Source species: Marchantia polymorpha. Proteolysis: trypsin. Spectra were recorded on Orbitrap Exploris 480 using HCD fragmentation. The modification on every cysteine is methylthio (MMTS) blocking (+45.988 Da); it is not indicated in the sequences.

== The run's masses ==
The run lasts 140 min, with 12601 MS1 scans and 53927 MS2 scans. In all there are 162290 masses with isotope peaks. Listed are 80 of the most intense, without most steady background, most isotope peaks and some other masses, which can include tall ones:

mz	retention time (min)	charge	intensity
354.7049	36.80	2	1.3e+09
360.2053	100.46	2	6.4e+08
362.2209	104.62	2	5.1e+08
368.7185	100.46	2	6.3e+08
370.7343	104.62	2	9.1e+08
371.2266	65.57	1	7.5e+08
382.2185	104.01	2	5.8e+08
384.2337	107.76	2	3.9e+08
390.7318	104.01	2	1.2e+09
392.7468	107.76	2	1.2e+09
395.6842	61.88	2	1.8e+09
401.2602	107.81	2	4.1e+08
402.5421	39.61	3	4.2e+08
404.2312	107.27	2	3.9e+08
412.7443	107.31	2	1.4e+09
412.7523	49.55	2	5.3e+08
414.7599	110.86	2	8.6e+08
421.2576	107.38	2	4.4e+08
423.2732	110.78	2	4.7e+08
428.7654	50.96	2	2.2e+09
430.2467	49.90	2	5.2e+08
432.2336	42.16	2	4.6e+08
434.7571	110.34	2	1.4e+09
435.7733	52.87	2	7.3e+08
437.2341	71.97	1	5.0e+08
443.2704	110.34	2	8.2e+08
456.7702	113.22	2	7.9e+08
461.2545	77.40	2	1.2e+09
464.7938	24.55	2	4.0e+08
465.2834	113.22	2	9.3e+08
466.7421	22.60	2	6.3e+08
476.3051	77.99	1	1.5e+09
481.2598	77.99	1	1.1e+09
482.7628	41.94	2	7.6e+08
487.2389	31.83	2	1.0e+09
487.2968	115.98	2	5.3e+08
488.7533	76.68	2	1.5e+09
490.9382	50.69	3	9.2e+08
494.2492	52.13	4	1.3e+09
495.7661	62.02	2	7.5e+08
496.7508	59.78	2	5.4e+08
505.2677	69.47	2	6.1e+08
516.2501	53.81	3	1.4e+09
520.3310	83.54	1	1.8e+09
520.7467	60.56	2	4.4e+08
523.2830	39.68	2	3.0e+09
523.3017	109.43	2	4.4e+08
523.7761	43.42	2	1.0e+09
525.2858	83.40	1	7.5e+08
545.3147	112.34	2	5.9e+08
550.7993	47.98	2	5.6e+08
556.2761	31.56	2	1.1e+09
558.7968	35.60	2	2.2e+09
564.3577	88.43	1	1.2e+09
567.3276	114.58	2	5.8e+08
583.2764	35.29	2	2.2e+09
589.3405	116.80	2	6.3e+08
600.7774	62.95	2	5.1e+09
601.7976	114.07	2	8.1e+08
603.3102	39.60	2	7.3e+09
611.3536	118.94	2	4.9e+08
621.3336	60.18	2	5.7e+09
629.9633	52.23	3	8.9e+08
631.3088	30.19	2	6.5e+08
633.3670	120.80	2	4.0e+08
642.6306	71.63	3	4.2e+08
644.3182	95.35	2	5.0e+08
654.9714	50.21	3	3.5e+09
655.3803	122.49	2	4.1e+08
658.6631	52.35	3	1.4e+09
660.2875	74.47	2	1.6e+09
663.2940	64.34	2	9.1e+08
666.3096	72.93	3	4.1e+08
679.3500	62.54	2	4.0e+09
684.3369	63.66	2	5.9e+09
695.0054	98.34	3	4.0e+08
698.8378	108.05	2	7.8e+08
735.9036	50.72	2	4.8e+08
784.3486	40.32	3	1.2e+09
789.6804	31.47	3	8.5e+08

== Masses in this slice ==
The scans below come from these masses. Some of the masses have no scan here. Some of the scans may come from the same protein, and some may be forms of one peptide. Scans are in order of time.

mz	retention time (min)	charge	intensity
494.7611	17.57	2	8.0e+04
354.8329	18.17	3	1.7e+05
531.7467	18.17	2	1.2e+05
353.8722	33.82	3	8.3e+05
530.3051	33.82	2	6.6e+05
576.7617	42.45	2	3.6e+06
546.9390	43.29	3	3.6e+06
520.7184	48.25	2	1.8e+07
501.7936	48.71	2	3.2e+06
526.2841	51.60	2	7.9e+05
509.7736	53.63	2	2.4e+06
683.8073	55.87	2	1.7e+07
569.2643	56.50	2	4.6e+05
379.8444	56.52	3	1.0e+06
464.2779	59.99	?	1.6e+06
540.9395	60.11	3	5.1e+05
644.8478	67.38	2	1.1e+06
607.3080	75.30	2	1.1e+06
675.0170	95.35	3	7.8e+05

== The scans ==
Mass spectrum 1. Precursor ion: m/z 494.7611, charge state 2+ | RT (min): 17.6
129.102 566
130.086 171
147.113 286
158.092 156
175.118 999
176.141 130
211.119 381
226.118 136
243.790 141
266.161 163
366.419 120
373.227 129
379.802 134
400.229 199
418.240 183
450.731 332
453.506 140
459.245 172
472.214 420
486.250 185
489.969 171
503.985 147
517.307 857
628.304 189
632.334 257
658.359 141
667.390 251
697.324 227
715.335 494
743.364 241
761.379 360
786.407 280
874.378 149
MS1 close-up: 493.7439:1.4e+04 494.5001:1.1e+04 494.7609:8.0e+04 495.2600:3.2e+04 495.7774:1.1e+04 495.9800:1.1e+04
Fragment matches:
mz,ion
175.12,y1 +R
418.24,y4 +GSV
517.31,y5 +V
632.33,y6 +D
761.38,y7 +E
459.25,y8^2+ +R
472.21,b4
628.30,b6 +VG
715.34,b7 +S
158.09,y1-NH3
400.23,y4-H2O
743.36,y7-H2O
450.73,y8-NH3^2+
211.12,b2-NH3
697.32,b7-H2O
486.25,parent-NH3^2+
Peptide: AREDVGSVR
Estimated probability: 99%

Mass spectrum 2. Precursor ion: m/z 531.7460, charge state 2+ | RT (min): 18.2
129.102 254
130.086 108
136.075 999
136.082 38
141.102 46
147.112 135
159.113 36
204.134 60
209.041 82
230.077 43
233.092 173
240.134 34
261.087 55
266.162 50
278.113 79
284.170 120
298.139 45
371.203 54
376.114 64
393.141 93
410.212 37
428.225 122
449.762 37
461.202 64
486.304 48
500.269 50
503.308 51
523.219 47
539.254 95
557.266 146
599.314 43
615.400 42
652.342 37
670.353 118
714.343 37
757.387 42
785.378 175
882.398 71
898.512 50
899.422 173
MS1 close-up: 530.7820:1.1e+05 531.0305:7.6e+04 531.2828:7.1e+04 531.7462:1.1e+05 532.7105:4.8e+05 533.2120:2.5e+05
Fragment matches:
mz,ion
147.11,y1 +K
284.17,y2 +H
371.20,y3 +S
428.23,y4 +G
557.27,y5 +E
670.35,y6 +L
785.38,y7 +D
899.42,y8 +N
278.11,b2 +YN
393.14,b3 +D
129.10,y1-H2O
130.09,y1-NH3
266.16,y2-H2O
410.21,y4-H2O
539.25,y5-H2O
652.34,y6-H2O
882.40,y8-NH3
261.09,b2-NH3
376.11,b3-NH3
230.08,ND internal
136.08,imm. Y
Peptide: YNDLEGSHK
Estimated probability: 99%

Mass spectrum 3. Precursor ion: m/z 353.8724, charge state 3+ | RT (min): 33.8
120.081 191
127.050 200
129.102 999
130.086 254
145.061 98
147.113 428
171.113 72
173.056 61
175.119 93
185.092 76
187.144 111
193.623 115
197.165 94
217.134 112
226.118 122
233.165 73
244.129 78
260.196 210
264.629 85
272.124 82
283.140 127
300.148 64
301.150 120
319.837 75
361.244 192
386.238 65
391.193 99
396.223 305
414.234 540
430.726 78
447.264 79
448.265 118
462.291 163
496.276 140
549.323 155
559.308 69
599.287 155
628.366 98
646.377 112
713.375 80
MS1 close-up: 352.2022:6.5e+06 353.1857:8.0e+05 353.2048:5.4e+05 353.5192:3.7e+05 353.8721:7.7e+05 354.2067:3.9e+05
Fragment matches:
mz,ion
147.11,y1 +K
260.20,y2 +L
361.24,y3 +T
462.29,y4 +T
549.32,y5 +S
646.38,y6 +P
173.06,b2 +GD
301.15,b3 +K
414.23,b4 +L
129.10,y1-H2O
130.09,y1-NH3
628.37,y6-H2O
283.14,b3-H2O
396.22,b4-H2O
145.06,a2
386.24,a4
185.09,PS internal
244.13,DK internal
Peptide: GDKLPSTTLK
Estimated probability: 99%

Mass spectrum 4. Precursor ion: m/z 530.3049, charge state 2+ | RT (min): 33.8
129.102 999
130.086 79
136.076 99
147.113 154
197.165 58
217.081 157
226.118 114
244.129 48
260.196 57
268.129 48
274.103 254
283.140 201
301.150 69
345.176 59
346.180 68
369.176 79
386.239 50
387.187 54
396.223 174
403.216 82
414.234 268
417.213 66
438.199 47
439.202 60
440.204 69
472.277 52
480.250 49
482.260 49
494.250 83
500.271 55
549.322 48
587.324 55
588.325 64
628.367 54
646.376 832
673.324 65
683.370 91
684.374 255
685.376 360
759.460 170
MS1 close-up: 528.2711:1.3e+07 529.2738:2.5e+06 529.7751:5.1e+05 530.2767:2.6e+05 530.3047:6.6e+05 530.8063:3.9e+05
Same neutral mass as scan 3, in a different charge state and at about the same time. Recurring here: scan 3's b3, b4, y1, y2, y5 and y6.
Fragment matches:
mz,ion
147.11,y1 +K
260.20,y2 +L
549.32,y5 +STT
646.38,y6 +P
759.46,y7 +L
301.15,b3 +GDK
414.23,b4 +L
129.10,y1-H2O
130.09,y1-NH3
628.37,y6-H2O
283.14,b3-H2O
396.22,b4-H2O
386.24,a4
387.19,PSTT internal
403.22,STTL internal
500.27,PSTTL internal
Peptide: GDKLPSTTLK
Estimated probability: 99%

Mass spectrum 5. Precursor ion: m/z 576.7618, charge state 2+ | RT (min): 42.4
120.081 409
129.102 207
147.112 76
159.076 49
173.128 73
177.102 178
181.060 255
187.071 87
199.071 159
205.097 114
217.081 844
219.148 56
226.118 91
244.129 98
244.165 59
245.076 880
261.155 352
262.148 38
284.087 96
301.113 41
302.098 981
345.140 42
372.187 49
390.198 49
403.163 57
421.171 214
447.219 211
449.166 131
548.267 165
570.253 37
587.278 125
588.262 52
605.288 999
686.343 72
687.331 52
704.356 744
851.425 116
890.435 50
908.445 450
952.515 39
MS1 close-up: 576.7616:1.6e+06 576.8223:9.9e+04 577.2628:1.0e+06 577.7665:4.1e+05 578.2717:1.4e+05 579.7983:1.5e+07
Fragment matches:
mz,ion
147.11,y1 +K
261.16,y2 +N
390.20,y3 +E
447.22,y4 +G
548.27,y5 +T
605.29,y6 +G
704.36,y7 +V
851.43,y8 +F
908.45,y9 +G
245.08,b2 +DE
302.10,b3 +G
449.17,b4 +F
129.10,y1-H2O
244.13,y2-NH3
372.19,y3-H2O
587.28,y6-H2O
588.26,y6-NH3
686.34,y7-H2O
687.33,y7-NH3
890.44,y9-H2O
284.09,b3-H2O
217.08,a2
421.17,a4
159.08,GT internal
177.10,GF-CO internal
187.07,EG internal
205.10,GF internal
301.11,GEN internal
345.14,GTGE internal
120.08,imm. F
Peptide: DEGFVGTGENK
Estimated probability: 99%

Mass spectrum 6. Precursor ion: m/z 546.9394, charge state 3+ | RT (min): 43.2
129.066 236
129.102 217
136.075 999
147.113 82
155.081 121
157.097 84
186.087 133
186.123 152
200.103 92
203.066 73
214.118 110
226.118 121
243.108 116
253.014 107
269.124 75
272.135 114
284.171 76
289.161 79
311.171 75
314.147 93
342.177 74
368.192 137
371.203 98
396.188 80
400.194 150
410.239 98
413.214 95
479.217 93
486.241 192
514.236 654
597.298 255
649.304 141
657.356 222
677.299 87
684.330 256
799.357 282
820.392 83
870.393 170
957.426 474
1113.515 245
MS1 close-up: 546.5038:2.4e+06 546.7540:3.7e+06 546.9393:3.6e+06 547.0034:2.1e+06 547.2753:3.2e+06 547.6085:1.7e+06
Fragment matches:
mz,ion
147.11,y1 +K
284.17,y2 +H
371.20,y3 +S
597.30,y5 +PE
684.33,y6 +S
799.36,y7 +D
870.39,y8 +A
957.43,y9 +S
479.22,y9^2+
1113.52,y11 +GV
129.07,b2 +AG
200.10,b3 +A
314.15,b4 +N
413.21,b5 +V
129.10,y1-H2O
396.19,b5-NH3
243.11,GAN internal
342.18,GANV internal
Peptide: AGANVIGVSADSPESHK
Estimated probability: 99%

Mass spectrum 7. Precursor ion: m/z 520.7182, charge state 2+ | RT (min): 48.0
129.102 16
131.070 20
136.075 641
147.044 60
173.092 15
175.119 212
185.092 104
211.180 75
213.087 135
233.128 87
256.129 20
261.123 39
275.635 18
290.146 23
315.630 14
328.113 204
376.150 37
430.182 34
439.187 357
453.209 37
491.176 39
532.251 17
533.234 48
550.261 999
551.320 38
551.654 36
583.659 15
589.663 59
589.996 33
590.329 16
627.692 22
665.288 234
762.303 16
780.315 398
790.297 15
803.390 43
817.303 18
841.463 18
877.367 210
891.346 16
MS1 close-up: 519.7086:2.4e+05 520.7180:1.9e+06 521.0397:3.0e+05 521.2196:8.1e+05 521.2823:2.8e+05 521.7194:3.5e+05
Fragment matches:
mz,ion
175.12,y1 +R
290.15,y2 +D
453.21,y3 +Y
550.26,y4 +P
275.64,y4^2+
665.29,y5 +D
780.32,y6 +D
877.37,y7 +P
439.19,y7^2+
261.12,b2 +YP
376.15,b3 +D
491.18,b4 +D
532.25,y4-H2O
533.23,y4-NH3
762.30,y6-H2O
430.18,y7-H2O^2+
233.13,a2
185.09,PD-CO internal
213.09,PD internal
328.11,PDD internal
136.08,imm. Y
Peptide: YPDDPYDR
Estimated probability: 99%

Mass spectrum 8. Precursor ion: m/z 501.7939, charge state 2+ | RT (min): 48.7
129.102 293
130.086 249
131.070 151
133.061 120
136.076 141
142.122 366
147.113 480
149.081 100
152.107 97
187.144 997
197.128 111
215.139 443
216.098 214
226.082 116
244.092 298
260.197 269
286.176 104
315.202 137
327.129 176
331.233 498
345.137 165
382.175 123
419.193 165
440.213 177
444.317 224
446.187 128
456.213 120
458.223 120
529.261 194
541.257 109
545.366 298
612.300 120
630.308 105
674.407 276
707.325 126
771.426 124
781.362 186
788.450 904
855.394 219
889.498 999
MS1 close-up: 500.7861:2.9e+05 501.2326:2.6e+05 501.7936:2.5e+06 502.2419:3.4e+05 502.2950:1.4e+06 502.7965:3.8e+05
Fragment matches:
mz,ion
147.11,y1 +K
260.20,y2 +L
331.23,y3 +A
444.32,y4 +I
545.37,y5 +T
674.41,y6 +E
788.45,y7 +N
889.50,y8 +T
215.14,b2 +IT
458.22,b4 +NE
129.10,y1-H2O
130.09,y1-NH3
771.43,y7-NH3
197.13,b2-H2O
440.21,b4-H2O
541.26,b5-H2O
187.14,a2
216.10,TN internal
226.08,NE-H2O internal
244.09,NE internal
286.18,TIA internal
327.13,TNE-H2O internal
345.14,TNE internal
446.19,TNET internal
Peptide: ITNETIALK
Estimated probability: 99%

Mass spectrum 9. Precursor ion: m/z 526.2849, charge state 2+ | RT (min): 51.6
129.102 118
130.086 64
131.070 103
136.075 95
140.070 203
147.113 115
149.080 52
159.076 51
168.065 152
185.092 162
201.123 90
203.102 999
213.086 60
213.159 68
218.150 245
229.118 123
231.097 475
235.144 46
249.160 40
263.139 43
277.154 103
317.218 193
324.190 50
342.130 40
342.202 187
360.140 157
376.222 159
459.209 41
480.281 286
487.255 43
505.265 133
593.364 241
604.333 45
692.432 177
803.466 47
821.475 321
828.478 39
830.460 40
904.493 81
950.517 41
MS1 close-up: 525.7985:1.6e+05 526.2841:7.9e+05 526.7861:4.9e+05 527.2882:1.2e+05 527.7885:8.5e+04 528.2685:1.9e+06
Fragment matches:
mz,ion
147.11,y1 +K
218.15,y2 +A
317.22,y3 +V
480.28,y4 +Y
593.36,y5 +I
692.43,y6 +V
821.48,y7 +E
950.52,y8 +E
231.10,b2 +TE
360.14,b3 +E
459.21,b4 +V
129.10,y1-H2O
130.09,y1-NH3
201.12,y2-NH3
803.47,y7-H2O
213.09,b2-H2O
342.13,b3-H2O
203.10,a2
213.16,VI internal
229.12,EV internal
235.14,YV-CO internal
249.16,IY-CO internal
263.14,YV internal
277.15,IY internal
324.19,EVI-H2O internal
342.20,EVI internal
376.22,VIY internal
505.27,EVIY internal
136.08,imm. Y
Peptide: TEEVIYVAK
Estimated probability: 99%

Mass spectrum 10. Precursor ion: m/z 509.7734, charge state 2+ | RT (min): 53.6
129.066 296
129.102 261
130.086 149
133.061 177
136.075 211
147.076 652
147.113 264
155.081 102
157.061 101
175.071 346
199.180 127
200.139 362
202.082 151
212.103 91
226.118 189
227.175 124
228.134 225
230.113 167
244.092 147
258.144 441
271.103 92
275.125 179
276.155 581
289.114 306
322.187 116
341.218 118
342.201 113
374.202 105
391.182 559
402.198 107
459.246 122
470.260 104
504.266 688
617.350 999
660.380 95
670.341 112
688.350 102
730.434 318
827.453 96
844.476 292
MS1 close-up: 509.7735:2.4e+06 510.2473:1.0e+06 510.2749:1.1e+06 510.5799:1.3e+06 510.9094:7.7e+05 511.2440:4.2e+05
Fragment matches:
mz,ion
147.11,y1 +K
276.16,y2 +E
391.18,y3 +D
504.27,y4 +L
617.35,y5 +L
730.43,y6 +I
844.48,y7 +N
175.07,b2 +SS
289.11,b3 +N
402.20,b4 +I
129.10,y1-H2O
130.09,y1-NH3
258.14,y2-H2O
827.45,y7-NH3
157.06,b2-H2O
271.10,b3-H2O
147.08,a2
374.20,a4
199.18,IL-CO internal
200.14,NI-CO internal
202.08,SN internal
227.18,IL internal
228.13,NI internal
341.22,NIL internal
342.20,LLD internal
Peptide: SSNILLDEK
Estimated probability: 99%

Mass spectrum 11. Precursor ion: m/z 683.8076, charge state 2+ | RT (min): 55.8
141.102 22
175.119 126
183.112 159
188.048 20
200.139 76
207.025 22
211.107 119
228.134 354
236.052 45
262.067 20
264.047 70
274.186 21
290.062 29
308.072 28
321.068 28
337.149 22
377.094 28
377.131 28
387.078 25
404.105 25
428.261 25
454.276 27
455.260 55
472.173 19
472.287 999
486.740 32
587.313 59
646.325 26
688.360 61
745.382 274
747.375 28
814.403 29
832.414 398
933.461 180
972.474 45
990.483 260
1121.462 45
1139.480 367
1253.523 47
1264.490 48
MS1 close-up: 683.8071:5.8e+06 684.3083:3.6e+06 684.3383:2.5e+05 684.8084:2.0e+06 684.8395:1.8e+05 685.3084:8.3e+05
Fragment matches:
mz,ion
175.12,y1 +R
274.19,y2 +V
472.29,y4 +PT
587.31,y5 +D
688.36,y6 +T
745.38,y7 +G
832.41,y8 +S
933.46,y9 +T
990.48,y10 +G
1139.48,y11 +C
1253.52,y12 +N
228.13,b2 +LN
377.13,b3 +C
454.28,y4-H2O
455.26,y4-NH3
814.40,y8-H2O
972.47,y10-H2O
486.74,y10-H2O^2+
1121.46,y11-H2O
211.11,b2-NH3
200.14,a2
207.03,CG internal
236.05,NC-CO internal
264.05,NC internal
290.06,CGT-H2O internal
308.07,CGT internal
321.07,NCG internal
Peptide: LNCGTSGTDPTVR
Estimated probability: 99%

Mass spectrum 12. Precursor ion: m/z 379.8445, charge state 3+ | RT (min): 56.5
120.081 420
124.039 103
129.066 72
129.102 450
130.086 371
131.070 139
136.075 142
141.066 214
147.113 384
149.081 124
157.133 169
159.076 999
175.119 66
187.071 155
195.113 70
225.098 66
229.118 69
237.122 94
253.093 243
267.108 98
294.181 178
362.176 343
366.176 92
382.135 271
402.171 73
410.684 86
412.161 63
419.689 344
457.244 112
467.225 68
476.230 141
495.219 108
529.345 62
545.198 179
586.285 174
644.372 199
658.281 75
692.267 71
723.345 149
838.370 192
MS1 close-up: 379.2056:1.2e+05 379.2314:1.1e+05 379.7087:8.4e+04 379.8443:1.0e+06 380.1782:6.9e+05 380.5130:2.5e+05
Fragment matches:
mz,ion
147.11,y1 +K
294.18,y2 +F
457.24,y3 +Y
586.29,y4 +E
723.35,y5 +H
362.18,y5^2+
838.37,y6 +D
419.69,y6^2+
476.23,y7^2+ +L
187.07,b2 +DA
129.10,y1-H2O
130.09,y1-NH3
410.68,y6-H2O^2+
467.23,y7-H2O^2+
159.08,a2
225.10,DH-CO internal
229.12,LD internal
253.09,DH internal
267.11,HE internal
366.18,LDH internal
382.14,DHE internal
495.22,LDHE internal
545.20,DHEY internal
120.08,imm. F
136.08,imm. Y
Peptide: DALDHEYFK
Estimated probability: 99%

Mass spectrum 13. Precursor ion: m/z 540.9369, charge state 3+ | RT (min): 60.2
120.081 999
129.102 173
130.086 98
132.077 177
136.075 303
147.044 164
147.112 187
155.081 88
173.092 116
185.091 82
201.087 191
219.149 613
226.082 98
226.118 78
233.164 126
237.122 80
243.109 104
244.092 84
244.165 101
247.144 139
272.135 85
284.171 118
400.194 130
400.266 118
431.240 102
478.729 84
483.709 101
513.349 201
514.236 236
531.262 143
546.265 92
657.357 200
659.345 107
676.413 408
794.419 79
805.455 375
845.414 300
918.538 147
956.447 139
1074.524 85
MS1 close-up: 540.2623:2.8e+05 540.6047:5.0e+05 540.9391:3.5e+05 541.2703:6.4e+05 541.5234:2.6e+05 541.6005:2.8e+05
Fragment matches:
mz,ion
147.11,y1 +K
244.17,y2 +P
400.27,y3 +R
513.35,y4 +L
676.41,y5 +Y
805.46,y6 +E
918.54,y7 +L
243.11,b2 +NQ
129.10,y1-H2O
130.09,y1-NH3
226.08,b2-NH3
136.08,imm. Y
Peptide: NQDTDQLEYLRPK isolated at M+1
Estimated probability: 98%

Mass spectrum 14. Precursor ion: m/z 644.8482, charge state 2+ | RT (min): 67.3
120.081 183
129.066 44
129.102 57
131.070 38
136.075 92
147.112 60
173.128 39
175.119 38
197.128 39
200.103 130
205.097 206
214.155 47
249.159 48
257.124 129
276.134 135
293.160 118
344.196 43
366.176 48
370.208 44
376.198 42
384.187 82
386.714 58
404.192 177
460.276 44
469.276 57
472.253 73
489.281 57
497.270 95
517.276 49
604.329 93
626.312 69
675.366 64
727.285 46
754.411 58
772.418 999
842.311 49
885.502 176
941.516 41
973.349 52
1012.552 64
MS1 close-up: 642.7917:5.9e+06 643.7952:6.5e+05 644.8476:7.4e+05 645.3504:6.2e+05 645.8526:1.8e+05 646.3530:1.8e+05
Fragment matches:
mz,ion
147.11,y1 +K
460.28,y4 +ALE
604.33,y6 +GS
675.37,y7 +A
772.42,y8 +P
386.71,y8^2+
885.50,y9 +L
205.10,b2 +FG
276.13,b3 +A
404.19,b4 +Q
517.28,b5 +L
129.10,y1-H2O
754.41,y8-H2O
376.20,a4
489.28,a5
129.07,GA internal
200.10,AQ internal
257.12,GAQ internal
370.21,GAQL internal
384.19,PAGSA internal
497.27,PAGSAL internal
120.08,imm. F
Peptide: FGAQLPAGSALEK
Estimated probability: 99%

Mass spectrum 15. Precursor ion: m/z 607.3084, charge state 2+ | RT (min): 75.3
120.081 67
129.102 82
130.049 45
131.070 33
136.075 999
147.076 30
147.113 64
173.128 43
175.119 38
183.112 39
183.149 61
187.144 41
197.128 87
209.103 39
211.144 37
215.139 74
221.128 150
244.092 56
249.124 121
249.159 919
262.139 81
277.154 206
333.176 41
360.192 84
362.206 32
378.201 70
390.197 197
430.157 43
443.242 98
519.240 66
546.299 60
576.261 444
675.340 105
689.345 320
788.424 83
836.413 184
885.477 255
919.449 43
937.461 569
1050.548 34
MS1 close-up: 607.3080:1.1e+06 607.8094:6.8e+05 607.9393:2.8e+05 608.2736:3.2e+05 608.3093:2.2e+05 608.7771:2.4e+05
Fragment matches:
mz,ion
147.11,y1 +K
262.14,y2 +D
333.18,y3 +A
390.20,y4 +G
519.24,y5 +E
576.26,y6 +G
689.35,y7 +I
836.41,y8 +F
937.46,y9 +T
1050.55,y10 +I
277.15,b2 +YI
378.20,b3 +T
129.10,y1-H2O
919.45,y9-H2O
360.19,b3-H2O
249.16,a2
187.14,IT-CO internal
197.13,IT-H2O internal
215.14,IT internal
221.13,TF-CO internal
244.09,GEG internal
249.12,TF internal
362.21,ITF internal
120.08,imm. F
136.08,imm. Y
Peptide: YITFIGEGADK
Estimated probability: 99%

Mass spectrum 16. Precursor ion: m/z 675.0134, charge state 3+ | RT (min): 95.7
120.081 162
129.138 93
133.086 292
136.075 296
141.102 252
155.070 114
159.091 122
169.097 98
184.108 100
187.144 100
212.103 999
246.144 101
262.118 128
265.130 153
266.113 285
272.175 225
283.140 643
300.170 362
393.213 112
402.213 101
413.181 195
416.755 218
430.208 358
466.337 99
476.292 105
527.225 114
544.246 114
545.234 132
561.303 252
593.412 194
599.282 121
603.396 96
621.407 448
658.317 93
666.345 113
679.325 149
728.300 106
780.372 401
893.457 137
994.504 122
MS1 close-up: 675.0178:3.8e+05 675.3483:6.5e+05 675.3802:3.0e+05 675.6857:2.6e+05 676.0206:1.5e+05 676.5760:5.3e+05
Fragment matches:
mz,ion
679.33,y6
780.37,y7 +T
893.46,y8 +I
994.50,y9 +T
300.17,b2 +LW
272.18,a2
136.08,imm. Y
159.09,imm. W
Peptide: LWITPGPTYTITTDQTSK
Estimated probability: 90%

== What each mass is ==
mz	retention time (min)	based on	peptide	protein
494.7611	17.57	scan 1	AREDVGSVR	Protein kinase domain-containing protein (A0A176W5I3)
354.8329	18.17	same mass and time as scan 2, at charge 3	YNDLEGSHK	Protein kinase domain-containing protein (A0A176W5I3)
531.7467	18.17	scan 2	YNDLEGSHK	Protein kinase domain-containing protein (A0A176W5I3)
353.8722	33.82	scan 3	GDKLPSTTLK	thioredoxin-dependent peroxiredoxin (A0A176VZF9)
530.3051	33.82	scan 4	GDKLPSTTLK	thioredoxin-dependent peroxiredoxin (A0A176VZF9)
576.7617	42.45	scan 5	DEGFVGTGENK	non-specific serine/threonine protein kinase (A0AAF6BB89)
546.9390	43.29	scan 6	AGANVIGVSADSPESHK	thioredoxin-dependent peroxiredoxin (A0A176VZF9)
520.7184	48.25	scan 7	YPDDPYDR	non-specific serine/threonine protein kinase (A0AAF6BB89)
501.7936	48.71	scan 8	ITNETIALK	cyclin-dependent kinase (A0A176W1S0)
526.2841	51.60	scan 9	TEEVIYVAK	Pectinesterase (A0A176WRJ2)
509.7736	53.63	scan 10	SSNILLDEK	a variant or close relative of non-specific serine/threonine protein kinase (A0AAF6BB89)
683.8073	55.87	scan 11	LNCGTSGTDPTVR	non-specific serine/threonine protein kinase (A0AAF6BB89)
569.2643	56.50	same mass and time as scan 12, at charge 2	DALDHEYFK	cyclin-dependent kinase (A0A176W1S0)
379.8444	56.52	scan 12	DALDHEYFK	cyclin-dependent kinase (A0A176W1S0)
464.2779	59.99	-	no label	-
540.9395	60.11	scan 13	NQDTDQLEYLRPK isolated at M+1	Protein kinase domain-containing protein (A0A176W5I3)
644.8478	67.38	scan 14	FGAQLPAGSALEK	Protein kinase domain-containing protein (A0A176W5I3)
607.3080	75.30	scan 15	YITFIGEGADK	Pectinesterase (A0A176WRJ2)
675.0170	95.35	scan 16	LWITPGPTYTITTDQTSK	non-specific serine/threonine protein kinase (A0AAF6BB89)

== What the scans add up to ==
- Scans 1, 2, 13 and 14: 4 peptides of Protein kinase domain-containing protein (AXG93_4193s1150, A0A176W5I3). These scans cover residues 140-152, 747-755, 814-822 and 1327-1339 of its 1463 residues.
- Scans 3, 4 and 6: 2 peptides of thioredoxin-dependent peroxiredoxin (AXG93_4368s2330, A0A176VZF9). These scans cover residues 72-81 and 128-144 of its 216 residues.
- Scans 5, 7, 10, 11 and 16: 5 peptides of non-specific serine/threonine protein kinase (Mp_4g18390, A0AAF6BB89) or of its close relatives.
- Scans 8 and 12: 2 peptides of cyclin-dependent kinase (AXG93_1027s1100, A0A176W1S0). These scans cover residues 25-33 and 249-257 of its 263 residues.
- Scans 9 and 15: 2 peptides of Pectinesterase (AXG93_1154s1860, A0A176WRJ2). These scans cover residues 107-115 and 160-170 of its 413 residues.